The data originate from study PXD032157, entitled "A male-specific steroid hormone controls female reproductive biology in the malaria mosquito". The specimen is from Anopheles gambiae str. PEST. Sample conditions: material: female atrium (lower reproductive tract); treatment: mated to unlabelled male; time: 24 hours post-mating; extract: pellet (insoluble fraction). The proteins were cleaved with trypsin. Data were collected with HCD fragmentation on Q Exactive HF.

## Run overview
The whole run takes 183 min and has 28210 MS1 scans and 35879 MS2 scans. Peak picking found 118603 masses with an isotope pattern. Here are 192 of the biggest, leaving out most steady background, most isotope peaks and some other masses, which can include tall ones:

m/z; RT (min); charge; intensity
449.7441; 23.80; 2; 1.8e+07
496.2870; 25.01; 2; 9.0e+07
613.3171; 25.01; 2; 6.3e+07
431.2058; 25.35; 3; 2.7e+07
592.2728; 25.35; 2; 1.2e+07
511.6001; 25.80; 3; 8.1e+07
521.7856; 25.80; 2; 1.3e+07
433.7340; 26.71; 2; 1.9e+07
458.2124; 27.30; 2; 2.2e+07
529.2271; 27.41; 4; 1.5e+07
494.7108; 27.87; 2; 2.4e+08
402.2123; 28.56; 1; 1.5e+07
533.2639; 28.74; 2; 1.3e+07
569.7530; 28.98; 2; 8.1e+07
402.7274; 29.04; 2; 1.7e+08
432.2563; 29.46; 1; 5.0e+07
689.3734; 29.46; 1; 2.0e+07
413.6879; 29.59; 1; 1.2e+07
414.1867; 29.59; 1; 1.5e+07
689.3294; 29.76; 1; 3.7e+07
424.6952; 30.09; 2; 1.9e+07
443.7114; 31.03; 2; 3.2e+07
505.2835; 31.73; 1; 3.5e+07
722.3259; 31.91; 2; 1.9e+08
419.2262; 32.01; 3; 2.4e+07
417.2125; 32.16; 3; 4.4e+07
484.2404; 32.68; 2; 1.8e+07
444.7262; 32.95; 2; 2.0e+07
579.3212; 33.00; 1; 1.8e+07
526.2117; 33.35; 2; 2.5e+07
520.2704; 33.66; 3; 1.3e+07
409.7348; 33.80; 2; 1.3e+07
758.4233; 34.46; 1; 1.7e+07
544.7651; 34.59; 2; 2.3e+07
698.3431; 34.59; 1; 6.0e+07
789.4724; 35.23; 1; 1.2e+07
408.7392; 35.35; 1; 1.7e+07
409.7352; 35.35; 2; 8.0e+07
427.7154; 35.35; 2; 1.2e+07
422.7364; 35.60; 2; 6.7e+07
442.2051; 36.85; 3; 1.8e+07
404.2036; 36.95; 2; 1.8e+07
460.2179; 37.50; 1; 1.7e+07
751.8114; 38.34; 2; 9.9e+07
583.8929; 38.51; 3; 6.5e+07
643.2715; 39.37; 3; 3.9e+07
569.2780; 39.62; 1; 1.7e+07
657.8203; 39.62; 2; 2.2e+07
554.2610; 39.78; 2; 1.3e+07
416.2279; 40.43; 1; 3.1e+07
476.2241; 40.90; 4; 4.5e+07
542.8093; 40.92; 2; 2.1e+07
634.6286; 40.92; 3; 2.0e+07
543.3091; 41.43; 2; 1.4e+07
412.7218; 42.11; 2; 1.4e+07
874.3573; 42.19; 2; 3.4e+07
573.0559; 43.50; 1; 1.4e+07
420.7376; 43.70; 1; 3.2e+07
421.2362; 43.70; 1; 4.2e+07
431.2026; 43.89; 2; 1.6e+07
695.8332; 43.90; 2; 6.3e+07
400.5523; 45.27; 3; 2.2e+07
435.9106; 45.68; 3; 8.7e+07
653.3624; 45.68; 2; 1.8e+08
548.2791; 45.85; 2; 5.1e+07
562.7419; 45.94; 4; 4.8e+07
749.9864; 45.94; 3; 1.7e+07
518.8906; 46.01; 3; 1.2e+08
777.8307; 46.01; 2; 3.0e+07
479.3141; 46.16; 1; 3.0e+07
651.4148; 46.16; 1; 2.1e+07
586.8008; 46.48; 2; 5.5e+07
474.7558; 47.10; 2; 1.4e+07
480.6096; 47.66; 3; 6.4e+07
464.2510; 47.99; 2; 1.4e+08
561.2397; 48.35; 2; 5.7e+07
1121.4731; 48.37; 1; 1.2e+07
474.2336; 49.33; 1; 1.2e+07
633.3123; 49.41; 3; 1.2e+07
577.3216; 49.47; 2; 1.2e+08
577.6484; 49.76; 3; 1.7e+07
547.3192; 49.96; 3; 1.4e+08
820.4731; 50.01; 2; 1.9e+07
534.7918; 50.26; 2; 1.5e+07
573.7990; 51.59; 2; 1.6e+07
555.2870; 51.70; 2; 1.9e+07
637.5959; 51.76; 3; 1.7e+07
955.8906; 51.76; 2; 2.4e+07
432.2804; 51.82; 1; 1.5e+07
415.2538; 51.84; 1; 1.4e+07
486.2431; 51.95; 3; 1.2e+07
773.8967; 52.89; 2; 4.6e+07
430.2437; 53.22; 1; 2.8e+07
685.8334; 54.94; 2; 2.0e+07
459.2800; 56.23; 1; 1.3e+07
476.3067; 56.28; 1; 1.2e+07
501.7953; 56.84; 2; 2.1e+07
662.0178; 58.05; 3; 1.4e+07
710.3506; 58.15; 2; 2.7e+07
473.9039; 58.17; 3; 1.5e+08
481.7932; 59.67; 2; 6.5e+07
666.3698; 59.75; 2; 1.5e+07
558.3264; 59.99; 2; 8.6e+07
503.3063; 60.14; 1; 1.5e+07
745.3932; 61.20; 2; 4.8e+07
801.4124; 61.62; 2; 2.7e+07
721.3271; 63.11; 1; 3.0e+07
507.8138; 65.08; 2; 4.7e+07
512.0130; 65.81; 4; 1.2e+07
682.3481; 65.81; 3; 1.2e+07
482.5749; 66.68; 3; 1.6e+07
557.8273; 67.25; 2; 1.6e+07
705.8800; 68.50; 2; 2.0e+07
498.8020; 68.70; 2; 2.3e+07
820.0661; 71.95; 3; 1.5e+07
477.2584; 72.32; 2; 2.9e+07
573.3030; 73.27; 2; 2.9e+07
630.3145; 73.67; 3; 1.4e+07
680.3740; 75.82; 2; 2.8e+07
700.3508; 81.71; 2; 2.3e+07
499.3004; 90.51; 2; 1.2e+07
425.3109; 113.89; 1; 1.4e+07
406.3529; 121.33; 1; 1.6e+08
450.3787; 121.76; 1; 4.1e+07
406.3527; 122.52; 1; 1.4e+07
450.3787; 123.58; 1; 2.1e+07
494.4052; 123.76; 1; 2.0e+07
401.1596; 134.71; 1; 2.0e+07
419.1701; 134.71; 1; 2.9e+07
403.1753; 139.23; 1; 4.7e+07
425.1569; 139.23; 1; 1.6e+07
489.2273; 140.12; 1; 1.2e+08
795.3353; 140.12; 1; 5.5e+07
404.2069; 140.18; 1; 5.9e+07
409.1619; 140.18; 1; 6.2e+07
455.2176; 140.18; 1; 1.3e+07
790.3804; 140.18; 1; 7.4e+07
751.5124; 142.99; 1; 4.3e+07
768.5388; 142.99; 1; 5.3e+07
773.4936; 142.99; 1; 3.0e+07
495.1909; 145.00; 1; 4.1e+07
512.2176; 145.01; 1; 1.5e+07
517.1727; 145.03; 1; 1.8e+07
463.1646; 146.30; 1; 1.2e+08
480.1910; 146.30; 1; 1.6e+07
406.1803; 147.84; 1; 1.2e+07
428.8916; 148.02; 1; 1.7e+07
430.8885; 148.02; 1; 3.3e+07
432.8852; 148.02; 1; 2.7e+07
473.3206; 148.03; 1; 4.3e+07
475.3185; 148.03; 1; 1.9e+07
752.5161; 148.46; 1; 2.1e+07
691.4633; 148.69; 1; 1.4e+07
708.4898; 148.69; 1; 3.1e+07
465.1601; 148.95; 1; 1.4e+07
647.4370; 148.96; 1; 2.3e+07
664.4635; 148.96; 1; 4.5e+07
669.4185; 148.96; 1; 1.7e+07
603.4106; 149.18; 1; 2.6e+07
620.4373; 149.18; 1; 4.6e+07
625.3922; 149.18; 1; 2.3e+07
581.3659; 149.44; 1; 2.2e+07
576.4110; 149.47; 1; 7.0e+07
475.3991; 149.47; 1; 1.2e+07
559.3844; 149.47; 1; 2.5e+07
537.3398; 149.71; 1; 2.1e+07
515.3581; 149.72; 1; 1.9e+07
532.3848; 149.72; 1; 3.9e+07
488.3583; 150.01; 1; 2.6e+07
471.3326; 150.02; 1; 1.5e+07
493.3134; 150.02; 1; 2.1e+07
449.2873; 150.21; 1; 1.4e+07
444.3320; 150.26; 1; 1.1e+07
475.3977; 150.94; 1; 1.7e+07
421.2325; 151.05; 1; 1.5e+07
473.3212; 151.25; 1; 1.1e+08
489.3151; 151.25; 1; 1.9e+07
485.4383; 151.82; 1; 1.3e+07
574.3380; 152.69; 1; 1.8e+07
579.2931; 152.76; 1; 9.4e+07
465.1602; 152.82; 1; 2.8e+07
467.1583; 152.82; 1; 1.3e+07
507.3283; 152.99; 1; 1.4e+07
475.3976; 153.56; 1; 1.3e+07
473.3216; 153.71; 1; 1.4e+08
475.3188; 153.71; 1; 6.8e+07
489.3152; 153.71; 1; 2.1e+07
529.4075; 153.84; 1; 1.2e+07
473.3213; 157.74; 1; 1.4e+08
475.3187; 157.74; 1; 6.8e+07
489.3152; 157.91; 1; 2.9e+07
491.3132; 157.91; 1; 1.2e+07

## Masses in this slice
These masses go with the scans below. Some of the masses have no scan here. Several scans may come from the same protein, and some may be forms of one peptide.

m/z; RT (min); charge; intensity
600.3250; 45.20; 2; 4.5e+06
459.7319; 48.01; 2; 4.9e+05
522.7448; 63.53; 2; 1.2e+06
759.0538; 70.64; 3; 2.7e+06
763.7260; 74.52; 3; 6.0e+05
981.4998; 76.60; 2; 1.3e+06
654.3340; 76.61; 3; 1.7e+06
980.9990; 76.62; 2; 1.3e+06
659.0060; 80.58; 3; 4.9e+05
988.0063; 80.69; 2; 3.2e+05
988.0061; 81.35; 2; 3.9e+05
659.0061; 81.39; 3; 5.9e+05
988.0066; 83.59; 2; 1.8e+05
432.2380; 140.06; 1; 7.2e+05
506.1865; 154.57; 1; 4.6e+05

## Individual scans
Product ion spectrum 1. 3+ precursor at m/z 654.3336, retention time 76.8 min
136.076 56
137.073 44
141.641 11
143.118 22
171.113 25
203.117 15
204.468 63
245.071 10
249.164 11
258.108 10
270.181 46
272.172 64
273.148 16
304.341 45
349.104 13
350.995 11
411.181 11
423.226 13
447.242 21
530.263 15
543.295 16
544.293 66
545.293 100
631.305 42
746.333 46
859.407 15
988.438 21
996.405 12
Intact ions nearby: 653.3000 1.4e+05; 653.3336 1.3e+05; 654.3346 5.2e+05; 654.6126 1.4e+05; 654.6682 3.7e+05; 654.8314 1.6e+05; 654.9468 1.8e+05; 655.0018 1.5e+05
Ions assigned:
m/z 272.172: y_2
m/z 530.263: y_4
m/z 631.305: y_5
m/z 746.333: y_6
m/z 859.407: y_7
m/z 171.113: b_2
m/z 270.181: b_3
m/z 143.118: a_2
m/z 136.076: imm(Y)
Likeliest peptide: GLVLGLYEQEIDTEEPR [fairly high]
Protein: Cytosol aminopeptidase (A0A1S4GWM4)

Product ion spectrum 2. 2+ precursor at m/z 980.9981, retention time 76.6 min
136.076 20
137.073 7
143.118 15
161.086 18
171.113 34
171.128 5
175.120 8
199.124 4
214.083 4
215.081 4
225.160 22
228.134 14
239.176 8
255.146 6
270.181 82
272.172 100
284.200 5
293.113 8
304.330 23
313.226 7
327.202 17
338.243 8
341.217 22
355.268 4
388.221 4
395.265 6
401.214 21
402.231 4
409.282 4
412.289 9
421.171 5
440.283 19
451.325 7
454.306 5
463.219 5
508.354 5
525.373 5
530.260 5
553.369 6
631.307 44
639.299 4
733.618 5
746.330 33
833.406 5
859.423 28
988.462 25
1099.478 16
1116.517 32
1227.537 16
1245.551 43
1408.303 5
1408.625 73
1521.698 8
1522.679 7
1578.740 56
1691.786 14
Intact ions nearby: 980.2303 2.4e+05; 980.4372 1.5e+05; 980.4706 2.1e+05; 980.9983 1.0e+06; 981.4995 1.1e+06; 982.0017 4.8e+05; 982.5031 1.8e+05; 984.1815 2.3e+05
The same neutral mass as scan 1, at another charge and at about the same time. Recurring here: scan 1's b_2, b_3, y_2, y_4, y_5, y_6 and y_7.
Ions assigned:
m/z 175.120: y_1
m/z 272.172: y_2
m/z 401.214: y_3
m/z 530.260: y_4
m/z 631.307: y_5
m/z 746.330: y_6
m/z 859.423: y_7
m/z 988.462: y_8
m/z 1116.517: y_9
m/z 1245.551: y_10
m/z 1408.625: y_11
m/z 1521.698: y_12
m/z 1578.740: y_13
m/z 1691.786: y_14
m/z 171.113: b_2
m/z 270.181: b_3
m/z 440.283: b_5
m/z 553.369: b_6
m/z 255.146: y_2-NH3
m/z 1099.478: y_9-NH3
m/z 1227.537: y_10-H2O
m/z 143.118: a_2
m/z 412.289: a_5
m/z 525.373: a_6
m/z 293.113: int(YE)
m/z 421.171: int(YEQ)
m/z 463.219: int(GLYE)
m/z 136.076: imm(Y)
Likeliest peptide: GLVLGLYEQEIDTEEPR [high]
Protein: Cytosol aminopeptidase (A0A1S4GWM4)

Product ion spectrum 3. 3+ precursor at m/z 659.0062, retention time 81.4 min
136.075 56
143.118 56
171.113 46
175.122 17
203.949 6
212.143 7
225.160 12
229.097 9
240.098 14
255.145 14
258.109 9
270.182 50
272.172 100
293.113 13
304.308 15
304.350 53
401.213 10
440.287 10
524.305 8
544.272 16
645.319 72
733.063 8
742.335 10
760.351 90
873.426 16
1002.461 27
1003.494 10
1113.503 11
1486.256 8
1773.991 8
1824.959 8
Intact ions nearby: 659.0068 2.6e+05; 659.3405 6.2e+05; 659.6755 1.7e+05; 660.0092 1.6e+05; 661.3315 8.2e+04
Compared with scan 2, the neutral mass is about 14.02 Da heavier. The peaks in common include that scan's b_2, b_3, b_5, y_1, y_2 and y_3. Shifted by that mass: that scan's y_4 to 544.272, y_5 to 645.319, y_6 to 760.351, y_7 to 873.426, y_8 to 1002.461.
Ions assigned:
m/z 175.122: y_1
m/z 272.172: y_2
m/z 401.213: y_3
m/z 544.272: y_4
m/z 645.319: y_5
m/z 760.351: y_6
m/z 873.426: y_7
m/z 1002.461: y_8
m/z 171.113: b_2
m/z 270.182: b_3
m/z 440.287: b_5
m/z 255.145: y_2-NH3
m/z 742.335: y_6-H2O
m/z 1113.503: y_9-NH3
m/z 143.118: a_2
m/z 240.098: int(EQ-H2O)
m/z 258.109: int(EQ)
m/z 293.113: int(YE)
m/z 136.075: imm(Y)
Likeliest peptide: GLVLGLYEQEIDTE[+14.0157]EPR [fairly high] or GLVLGLYEQEIDTEE[+14.0157]PR [very low]
These differ only in where the modification sits.
Protein: Cytosol aminopeptidase (A0A1S4GWM4)

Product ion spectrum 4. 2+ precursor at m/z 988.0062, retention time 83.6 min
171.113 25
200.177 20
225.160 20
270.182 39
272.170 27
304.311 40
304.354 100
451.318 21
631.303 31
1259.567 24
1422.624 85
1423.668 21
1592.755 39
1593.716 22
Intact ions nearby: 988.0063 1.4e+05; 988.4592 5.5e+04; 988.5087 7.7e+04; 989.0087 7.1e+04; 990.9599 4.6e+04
Ions assigned:
m/z 272.170: y_2
m/z 631.303: y_5
m/z 1259.567: y_10
m/z 1422.624: y_11
m/z 1592.755: y_13
m/z 171.113: b_2
m/z 270.182: b_3
Likeliest peptide: GLVLGLYE[+14.0157]QEIDTEEPR [very low] or GLVLGLYEQE[+14.0157]IDTEEPR [very low] or GLVLGLYEQEID[+14.0157]TEEPR [very low]
These differ only in where the modification sits.
Protein: Cytosol aminopeptidase (A0A1S4GWM4), if the peptide is right

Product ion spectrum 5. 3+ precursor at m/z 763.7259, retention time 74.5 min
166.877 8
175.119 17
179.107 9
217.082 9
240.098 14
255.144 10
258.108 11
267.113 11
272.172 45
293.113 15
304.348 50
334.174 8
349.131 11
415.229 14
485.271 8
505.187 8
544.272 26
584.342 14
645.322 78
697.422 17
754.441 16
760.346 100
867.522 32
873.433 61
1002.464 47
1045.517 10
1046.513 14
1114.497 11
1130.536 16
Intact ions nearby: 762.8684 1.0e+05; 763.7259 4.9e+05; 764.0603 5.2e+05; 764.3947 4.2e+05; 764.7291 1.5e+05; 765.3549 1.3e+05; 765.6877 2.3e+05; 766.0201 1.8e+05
Compared with scan 3, this peptide measures about 314.16 Da heavier. Shared peaks include that scan's y_1, y_2, y_4, y_5, y_6, y_7 and y_8. Shifted by that mass: that scan's b_2 to 485.271 (b_5 here), b_3 to 584.342 (b_6 here), b_5 to 754.441 (b_8 here).
Ions assigned:
m/z 175.119: y_1
m/z 272.172: y_2
m/z 415.229: y_3
m/z 544.272: y_4
m/z 645.322: y_5
m/z 760.346: y_6
m/z 873.433: y_7
m/z 1002.464: y_8
m/z 1130.536: y_9
m/z 485.271: b_5
m/z 584.342: b_6
m/z 697.422: b_7
m/z 754.441: b_8
m/z 867.522: b_9
m/z 255.144: y_2-NH3
m/z 217.082: int(DT)
m/z 240.098: int(EQ-H2O)
m/z 258.108: int(EQ)
m/z 293.113: int(YE)
m/z 334.174: int(GLY)
Likeliest peptide: ADKGLVLGLYEQEIDTEE[+14.0157]PR [fairly high]
Protein: Cytosol aminopeptidase (A0A1S4GWM4)

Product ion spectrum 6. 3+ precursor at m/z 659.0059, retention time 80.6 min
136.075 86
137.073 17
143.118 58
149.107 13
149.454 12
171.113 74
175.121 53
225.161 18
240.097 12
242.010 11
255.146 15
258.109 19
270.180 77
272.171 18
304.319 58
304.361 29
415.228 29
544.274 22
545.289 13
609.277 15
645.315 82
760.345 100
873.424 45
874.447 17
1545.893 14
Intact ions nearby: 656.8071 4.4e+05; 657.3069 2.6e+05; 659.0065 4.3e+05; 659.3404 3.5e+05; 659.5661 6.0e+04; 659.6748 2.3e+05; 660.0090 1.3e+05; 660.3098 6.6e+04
The same precursor as scan 3. A modification may sit on another residue here, which would move the fragments between the two sites. Recurring here: scan 3's b_2, b_3, y_1, y_2, y_4, y_5, y_6 and y_7.
Ions assigned:
m/z 175.121: y_1
m/z 272.171: y_2
m/z 415.228: y_3
m/z 544.274: y_4
m/z 645.315: y_5
m/z 760.345: y_6
m/z 873.424: y_7
m/z 171.113: b_2
m/z 270.180: b_3
m/z 255.146: y_2-NH3
m/z 143.118: a_2
m/z 240.097: int(EQ-H2O)
m/z 258.109: int(EQ)
m/z 136.075: imm(Y)
Likeliest peptide: GLVLGLYEQEIDTEE[+14.0157]PR [fairly high]
Protein: Cytosol aminopeptidase (A0A1S4GWM4)

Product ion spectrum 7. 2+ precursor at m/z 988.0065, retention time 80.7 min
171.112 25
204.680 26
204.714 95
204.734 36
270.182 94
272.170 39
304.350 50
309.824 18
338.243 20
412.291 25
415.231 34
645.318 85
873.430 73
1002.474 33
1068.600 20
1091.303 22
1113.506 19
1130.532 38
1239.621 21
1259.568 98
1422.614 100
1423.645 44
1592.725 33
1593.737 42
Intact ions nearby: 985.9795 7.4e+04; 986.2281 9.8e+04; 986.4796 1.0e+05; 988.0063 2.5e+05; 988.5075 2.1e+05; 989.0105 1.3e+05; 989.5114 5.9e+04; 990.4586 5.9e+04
Same neutral mass as scan 3, in a different charge state. A modification may sit on another residue here, which would move the fragments between the two sites. Shared peaks include scan 3's b_2, b_3, y_2, y_5, y_7 and y_8.
Ions assigned:
m/z 272.170: y_2
m/z 415.231: y_3
m/z 645.318: y_5
m/z 873.430: y_7
m/z 1002.474: y_8
m/z 1130.532: y_9
m/z 1259.568: y_10
m/z 1422.614: y_11
m/z 1592.725: y_13
m/z 171.112: b_2
m/z 270.182: b_3
m/z 1113.506: y_9-NH3
m/z 1593.737: y_13 M+1
Likeliest peptide: GLVLGLYEQEIDTEE[+14.0157]PR [fairly high]
Protein: Cytosol aminopeptidase (A0A1S4GWM4)

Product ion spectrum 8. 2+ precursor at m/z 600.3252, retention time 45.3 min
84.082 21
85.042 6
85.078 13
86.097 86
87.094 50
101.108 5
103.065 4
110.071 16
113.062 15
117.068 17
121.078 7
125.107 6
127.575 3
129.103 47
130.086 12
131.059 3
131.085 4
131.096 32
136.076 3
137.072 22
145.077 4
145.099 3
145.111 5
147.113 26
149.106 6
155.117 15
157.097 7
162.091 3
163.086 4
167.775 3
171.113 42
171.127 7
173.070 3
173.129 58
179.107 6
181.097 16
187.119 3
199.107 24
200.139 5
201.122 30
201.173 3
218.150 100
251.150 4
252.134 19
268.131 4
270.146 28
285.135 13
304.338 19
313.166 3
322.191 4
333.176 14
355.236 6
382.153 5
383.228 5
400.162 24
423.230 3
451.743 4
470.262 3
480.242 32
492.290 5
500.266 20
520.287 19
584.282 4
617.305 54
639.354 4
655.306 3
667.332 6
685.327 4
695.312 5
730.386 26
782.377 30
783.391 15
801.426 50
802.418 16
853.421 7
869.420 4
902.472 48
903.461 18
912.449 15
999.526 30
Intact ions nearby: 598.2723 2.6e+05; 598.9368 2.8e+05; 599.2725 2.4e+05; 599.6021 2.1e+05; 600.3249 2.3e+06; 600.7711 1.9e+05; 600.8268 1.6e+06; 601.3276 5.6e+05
Ions assigned:
m/z 147.113: y_1
m/z 218.150: y_2
m/z 333.176: y_3
m/z 480.242: y_4
m/z 617.305: y_5
m/z 730.386: y_6
m/z 801.426: y_7
m/z 902.472: y_8
m/z 451.743: y_8 2+
m/z 999.526: y_9
m/z 500.266: y_9 2+
m/z 201.122: b_2
m/z 470.262: b_5
m/z 129.103: y_1-H2O
m/z 130.086: y_1-NH3
m/z 200.139: y_2-H2O
m/z 173.129: a_2
m/z 171.113: int(PT-CO)
m/z 181.097: int(PT-H2O)
m/z 199.107: int(PT)
m/z 251.150: int(IH)
m/z 252.134: int(PTA-H2O)
m/z 270.146: int(PTA)
m/z 285.135: int(HF)
m/z 383.228: int(PTAI)
m/z 400.162: int(HFD)
m/z 520.287: int(PTAIH)
m/z 84.082: imm(K-NH3)
m/z 86.097: imm(L/I)
m/z 101.108: imm(K)
m/z 110.071: imm(H)
Likeliest peptide: LSPTAIHFDAK [high]
Protein: Cytosol aminopeptidase (A0A1S4GWM4)

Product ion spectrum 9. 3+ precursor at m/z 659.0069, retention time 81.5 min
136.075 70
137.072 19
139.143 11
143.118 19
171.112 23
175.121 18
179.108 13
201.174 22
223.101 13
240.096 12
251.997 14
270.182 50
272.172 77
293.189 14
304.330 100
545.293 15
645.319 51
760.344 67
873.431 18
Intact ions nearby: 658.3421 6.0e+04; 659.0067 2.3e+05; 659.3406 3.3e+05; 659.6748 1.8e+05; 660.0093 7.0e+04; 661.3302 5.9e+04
Ions assigned:
m/z 175.121: y_1
m/z 272.172: y_2
m/z 645.319: y_5
m/z 760.344: y_6
m/z 873.431: y_7
m/z 171.112: b_2
m/z 270.182: b_3
m/z 143.118: a_2
m/z 136.075: imm(Y)
Likeliest peptide: GLVLGLYEQEIDTE[+14.0157]EPR [very low] or GLVLGLYEQEIDTEE[+14.0157]PR [very low]
These differ only in where the modification sits.
Protein: Cytosol aminopeptidase (A0A1S4GWM4), if the peptide is right

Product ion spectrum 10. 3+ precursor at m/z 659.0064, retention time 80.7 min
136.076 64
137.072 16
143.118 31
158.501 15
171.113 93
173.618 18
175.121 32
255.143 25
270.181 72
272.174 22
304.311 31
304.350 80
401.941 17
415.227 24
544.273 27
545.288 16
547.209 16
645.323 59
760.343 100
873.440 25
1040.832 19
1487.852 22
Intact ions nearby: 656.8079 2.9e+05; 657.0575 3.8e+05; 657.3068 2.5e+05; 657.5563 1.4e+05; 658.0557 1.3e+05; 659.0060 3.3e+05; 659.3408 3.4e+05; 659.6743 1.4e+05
The same precursor as scan 3. A modification may sit on another residue here, which would move the fragments between the two sites. Recurring here: scan 3's b_2, b_3, y_1, y_2, y_4, y_5, y_6 and y_7.
Ions assigned:
m/z 175.121: y_1
m/z 272.174: y_2
m/z 415.227: y_3
m/z 544.273: y_4
m/z 645.323: y_5
m/z 760.343: y_6
m/z 873.440: y_7
m/z 171.113: b_2
m/z 270.181: b_3
m/z 255.143: y_2-NH3
m/z 143.118: a_2
m/z 136.076: imm(Y)
Likeliest peptide: GLVLGLYEQEIDTEE[+14.0157]PR [medium] or GLVLGLYEQEIDTE[+14.0157]EPR [very low]
These differ only in where the modification sits.
Protein: Cytosol aminopeptidase (A0A1S4GWM4)

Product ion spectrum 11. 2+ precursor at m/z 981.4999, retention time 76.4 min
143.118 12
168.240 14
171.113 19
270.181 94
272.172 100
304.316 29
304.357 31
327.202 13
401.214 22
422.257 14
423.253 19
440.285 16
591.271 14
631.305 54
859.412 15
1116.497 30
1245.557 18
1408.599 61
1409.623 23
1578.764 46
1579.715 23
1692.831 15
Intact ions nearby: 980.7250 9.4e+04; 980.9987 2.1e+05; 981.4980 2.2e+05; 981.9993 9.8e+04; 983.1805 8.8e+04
Ions assigned:
m/z 272.172: y_2
m/z 401.214: y_3
m/z 631.305: y_5
m/z 859.412: y_7
m/z 1245.557: y_10
m/z 171.113: b_2
m/z 270.181: b_3
m/z 440.285: b_5
m/z 143.118: a_2
Likeliest peptide: GLVLGLYEQEIDTEEPR isolated at M+1 [high]
Protein: Cytosol aminopeptidase (A0A1S4GWM4)

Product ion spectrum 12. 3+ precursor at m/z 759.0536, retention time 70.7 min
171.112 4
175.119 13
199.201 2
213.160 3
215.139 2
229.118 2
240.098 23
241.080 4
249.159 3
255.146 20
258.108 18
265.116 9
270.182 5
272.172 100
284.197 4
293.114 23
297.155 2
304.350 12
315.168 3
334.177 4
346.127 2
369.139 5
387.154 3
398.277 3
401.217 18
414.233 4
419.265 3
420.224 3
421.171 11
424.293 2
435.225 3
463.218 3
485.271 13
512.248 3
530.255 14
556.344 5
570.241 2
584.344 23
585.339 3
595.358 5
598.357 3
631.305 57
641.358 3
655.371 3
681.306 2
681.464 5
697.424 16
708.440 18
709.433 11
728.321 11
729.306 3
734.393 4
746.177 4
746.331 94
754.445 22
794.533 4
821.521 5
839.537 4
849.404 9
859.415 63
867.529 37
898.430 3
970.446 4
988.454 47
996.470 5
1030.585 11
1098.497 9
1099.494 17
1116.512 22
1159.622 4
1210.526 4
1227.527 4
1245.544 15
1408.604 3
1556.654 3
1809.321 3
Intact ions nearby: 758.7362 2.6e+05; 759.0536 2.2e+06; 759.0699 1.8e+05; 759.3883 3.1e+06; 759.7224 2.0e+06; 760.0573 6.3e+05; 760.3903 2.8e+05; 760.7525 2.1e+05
Compared with scan 5, the neutral mass is about 14.02 Da lighter. Recurring here: scan 5's b_5, b_6, b_7, b_8, b_9, y_1 and y_2. Moved by the same mass: scan 5's y_3 to 401.217, y_4 to 530.255, y_5 to 631.305, y_6 to 746.331, y_7 to 859.415.
Ions assigned:
m/z 175.119: y_1
m/z 272.172: y_2
m/z 401.217: y_3
m/z 530.255: y_4
m/z 631.305: y_5
m/z 746.331: y_6
m/z 859.415: y_7
m/z 988.454: y_8
m/z 1116.512: y_9
m/z 1245.544: y_10
m/z 1408.604: y_11
m/z 315.168: b_3
m/z 485.271: b_5
m/z 584.344: b_6
m/z 697.424: b_7
m/z 754.445: b_8
m/z 867.529: b_9
m/z 1030.585: b_10
m/z 1159.622: b_11
m/z 255.146: y_2-NH3
m/z 512.248: y_4-H2O
m/z 728.321: y_6-H2O
m/z 729.306: y_6-NH3
m/z 970.446: y_8-H2O
m/z 1098.497: y_9-H2O
m/z 1099.494: y_9-NH3
m/z 1227.527: y_10-H2O
m/z 297.155: b_3-H2O
m/z 556.344: a_6
m/z 839.537: a_9
m/z 171.112: int(GL)
m/z 213.160: int(LV)
m/z 229.118: int(ID)
m/z 240.098: int(EQ-H2O)
m/z 258.108: int(EQ)
m/z 265.116: int(YE-CO)
m/z 270.182: int(GLV)
m/z 284.197: int(LGL)
m/z 293.114: int(YE)
m/z 334.177: int(GLY)
m/z 346.127: int(DTE)
m/z 369.139: int(EQE-H2O)
m/z 387.154: int(EQE)
m/z 398.277: int(KGLV)
m/z 414.233: int(DKGL)
m/z 421.171: int(YEQ)
m/z 463.218: int(GLYE)
Likeliest peptide: ADKGLVLGLYEQEIDTEEPR [high]
Protein: Cytosol aminopeptidase (A0A1S4GWM4)

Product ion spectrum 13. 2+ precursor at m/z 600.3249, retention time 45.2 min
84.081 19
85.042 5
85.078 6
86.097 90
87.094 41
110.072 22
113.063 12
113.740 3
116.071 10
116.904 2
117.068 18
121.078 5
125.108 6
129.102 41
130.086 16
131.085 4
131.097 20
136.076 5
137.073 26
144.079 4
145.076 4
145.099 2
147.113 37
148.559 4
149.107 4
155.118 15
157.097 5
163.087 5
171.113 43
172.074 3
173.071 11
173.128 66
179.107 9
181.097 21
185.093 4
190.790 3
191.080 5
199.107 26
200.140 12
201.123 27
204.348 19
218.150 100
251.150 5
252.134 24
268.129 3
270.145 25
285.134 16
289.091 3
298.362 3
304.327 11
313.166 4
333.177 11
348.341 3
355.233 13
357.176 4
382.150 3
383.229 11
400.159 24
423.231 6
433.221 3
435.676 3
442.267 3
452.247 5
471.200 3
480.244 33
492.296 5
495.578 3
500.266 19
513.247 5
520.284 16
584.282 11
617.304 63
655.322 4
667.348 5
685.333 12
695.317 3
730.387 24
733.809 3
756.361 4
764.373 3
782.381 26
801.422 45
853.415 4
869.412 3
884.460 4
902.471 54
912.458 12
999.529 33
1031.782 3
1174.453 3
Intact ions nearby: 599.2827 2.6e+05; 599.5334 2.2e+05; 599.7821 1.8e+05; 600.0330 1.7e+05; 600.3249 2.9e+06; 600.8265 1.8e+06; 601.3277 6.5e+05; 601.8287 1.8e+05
Same precursor as scan 8 and at about the same time. Shared peaks include that scan's y_3, y_4, y_5, y_6, y_7, y_8, y_9 and y_9 2+.
Ions assigned:
m/z 147.113: y_1
m/z 218.150: y_2
m/z 333.177: y_3
m/z 480.244: y_4
m/z 617.304: y_5
m/z 730.387: y_6
m/z 801.422: y_7
m/z 902.471: y_8
m/z 999.529: y_9
m/z 500.266: y_9 2+
m/z 201.123: b_2
m/z 129.102: y_1-H2O
m/z 130.086: y_1-NH3
m/z 200.140: y_2-H2O
m/z 884.460: y_8-H2O
m/z 452.247: b_5-H2O
m/z 173.128: a_2
m/z 157.097: int(SP-CO)
m/z 171.113: int(PT-CO)
m/z 181.097: int(PT-H2O)
m/z 185.093: int(SP)
m/z 199.107: int(PT)
m/z 251.150: int(IH)
m/z 252.134: int(PTA-H2O)
m/z 270.145: int(PTA)
m/z 285.134: int(HF)
m/z 357.176: int(SPTA)
m/z 383.229: int(PTAI)
m/z 400.159: int(HFD)
m/z 471.200: int(HFDA)
m/z 513.247: int(IHFD)
m/z 520.284: int(PTAIH)
m/z 84.081: imm(K-NH3)
m/z 86.097: imm(L/I)
m/z 110.072: imm(H)
Likeliest peptide: LSPTAIHFDAK [high]
Protein: Cytosol aminopeptidase (A0A1S4GWM4)

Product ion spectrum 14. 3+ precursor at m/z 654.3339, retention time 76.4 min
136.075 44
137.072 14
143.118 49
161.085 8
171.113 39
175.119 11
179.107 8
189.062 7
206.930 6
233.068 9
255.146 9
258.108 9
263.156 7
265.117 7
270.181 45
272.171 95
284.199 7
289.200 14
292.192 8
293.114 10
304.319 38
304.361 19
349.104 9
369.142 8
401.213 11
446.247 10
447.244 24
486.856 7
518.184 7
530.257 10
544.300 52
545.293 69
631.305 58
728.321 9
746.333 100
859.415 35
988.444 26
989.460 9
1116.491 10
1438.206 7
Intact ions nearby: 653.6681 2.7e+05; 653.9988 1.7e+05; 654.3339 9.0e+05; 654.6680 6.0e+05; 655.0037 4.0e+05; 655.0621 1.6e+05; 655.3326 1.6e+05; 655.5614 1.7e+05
Same precursor as scan 1 and at about the same time. Recurring here: scan 1's b_2, b_3, y_2, y_4, y_5, y_6 and y_7.
Ions assigned:
m/z 175.119: y_1
m/z 272.171: y_2
m/z 401.213: y_3
m/z 530.257: y_4
m/z 631.305: y_5
m/z 746.333: y_6
m/z 859.415: y_7
m/z 171.113: b_2
m/z 270.181: b_3
m/z 255.146: y_2-NH3
m/z 728.321: y_6-H2O
m/z 143.118: a_2
m/z 258.108: int(EQ)
m/z 265.117: int(YE-CO)
m/z 284.199: int(LGL)
m/z 293.114: int(YE)
m/z 136.075: imm(Y)
Likeliest peptide: GLVLGLYEQEIDTEEPR [high]
Protein: Cytosol aminopeptidase (A0A1S4GWM4)

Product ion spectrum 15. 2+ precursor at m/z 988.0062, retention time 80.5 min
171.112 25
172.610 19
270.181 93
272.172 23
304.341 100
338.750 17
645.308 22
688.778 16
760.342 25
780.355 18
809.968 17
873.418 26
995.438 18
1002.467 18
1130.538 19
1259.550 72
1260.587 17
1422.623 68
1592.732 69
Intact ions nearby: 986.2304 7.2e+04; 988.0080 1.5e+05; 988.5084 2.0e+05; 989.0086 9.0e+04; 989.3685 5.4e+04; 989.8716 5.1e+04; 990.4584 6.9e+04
Ions assigned:
m/z 272.172: y_2
m/z 645.308: y_5
m/z 760.342: y_6
m/z 873.418: y_7
m/z 1002.467: y_8
m/z 1130.538: y_9
m/z 1259.550: y_10
m/z 1422.623: y_11
m/z 1592.732: y_13
m/z 171.112: b_2
m/z 270.181: b_3
Likeliest peptide: GLVLGLYEQEIDTE[+14.0157]EPR [low] or GLVLGLYEQEIDTEE[+14.0157]PR [low]
These differ only in where the modification sits.
Protein: Cytosol aminopeptidase (A0A1S4GWM4)

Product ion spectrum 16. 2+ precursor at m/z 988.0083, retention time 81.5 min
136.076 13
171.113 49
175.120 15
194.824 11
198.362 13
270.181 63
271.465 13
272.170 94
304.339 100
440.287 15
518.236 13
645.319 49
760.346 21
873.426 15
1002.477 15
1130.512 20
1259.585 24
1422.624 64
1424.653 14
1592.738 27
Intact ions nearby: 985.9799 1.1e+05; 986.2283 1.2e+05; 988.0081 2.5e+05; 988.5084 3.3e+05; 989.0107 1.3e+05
Ions assigned:
m/z 175.120: y_1
m/z 272.170: y_2
m/z 645.319: y_5
m/z 760.346: y_6
m/z 873.426: y_7
m/z 1002.477: y_8
m/z 1130.512: y_9
m/z 1259.585: y_10
m/z 1422.624: y_11
m/z 1592.738: y_13
m/z 171.113: b_2
m/z 270.181: b_3
m/z 440.287: b_5
m/z 136.076: imm(Y)
Likeliest peptide: GLVLGLYEQEIDTE[+14.0157]EPR [low] or GLVLGLYEQEIDTEE[+14.0157]PR [low]
These differ only in where the modification sits.
Protein: Cytosol aminopeptidase (A0A1S4GWM4)

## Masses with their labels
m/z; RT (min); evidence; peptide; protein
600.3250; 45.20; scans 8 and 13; LSPTAIHFDAK; Cytosol aminopeptidase (A0A1S4GWM4)
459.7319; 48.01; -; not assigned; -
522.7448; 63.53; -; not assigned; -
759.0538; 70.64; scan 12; ADKGLVLGLYEQEIDTEEPR; Cytosol aminopeptidase (A0A1S4GWM4)
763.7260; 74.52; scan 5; ADKGLVLGLYEQEIDTEE[+14.0157]PR; Cytosol aminopeptidase (A0A1S4GWM4)
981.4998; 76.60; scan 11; GLVLGLYEQEIDTEEPR isolated at M+1; Cytosol aminopeptidase (A0A1S4GWM4)
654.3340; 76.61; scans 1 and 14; GLVLGLYEQEIDTEEPR; Cytosol aminopeptidase (A0A1S4GWM4)
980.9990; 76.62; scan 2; GLVLGLYEQEIDTEEPR; Cytosol aminopeptidase (A0A1S4GWM4)
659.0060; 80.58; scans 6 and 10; GLVLGLYEQEIDTEE[+14.0157]PR; Cytosol aminopeptidase (A0A1S4GWM4)
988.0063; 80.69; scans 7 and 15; GLVLGLYEQEIDTEE[+14.0157]PR; Cytosol aminopeptidase (A0A1S4GWM4)
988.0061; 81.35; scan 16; GLVLGLYEQEIDTE[+14.0157]EPR (site uncertain); Cytosol aminopeptidase (A0A1S4GWM4)
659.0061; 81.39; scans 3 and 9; GLVLGLYEQEIDTE[+14.0157]EPR (site uncertain); Cytosol aminopeptidase (A0A1S4GWM4)
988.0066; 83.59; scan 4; GLVLGLYE[+14.0157]QEIDTEEPR (only a guess); Cytosol aminopeptidase (A0A1S4GWM4), if the peptide is right
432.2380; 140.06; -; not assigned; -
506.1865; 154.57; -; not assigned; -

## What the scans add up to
- Scans 1, 2, 3, 5, 6, 7, 8, 10, 11, 12, 13, 14, 15 and 16: 3 peptides of Cytosol aminopeptidase (A0A1S4GWM4). These scans cover residues 33-63 of its 532 residues. Scans 4 and 9 may belong here too.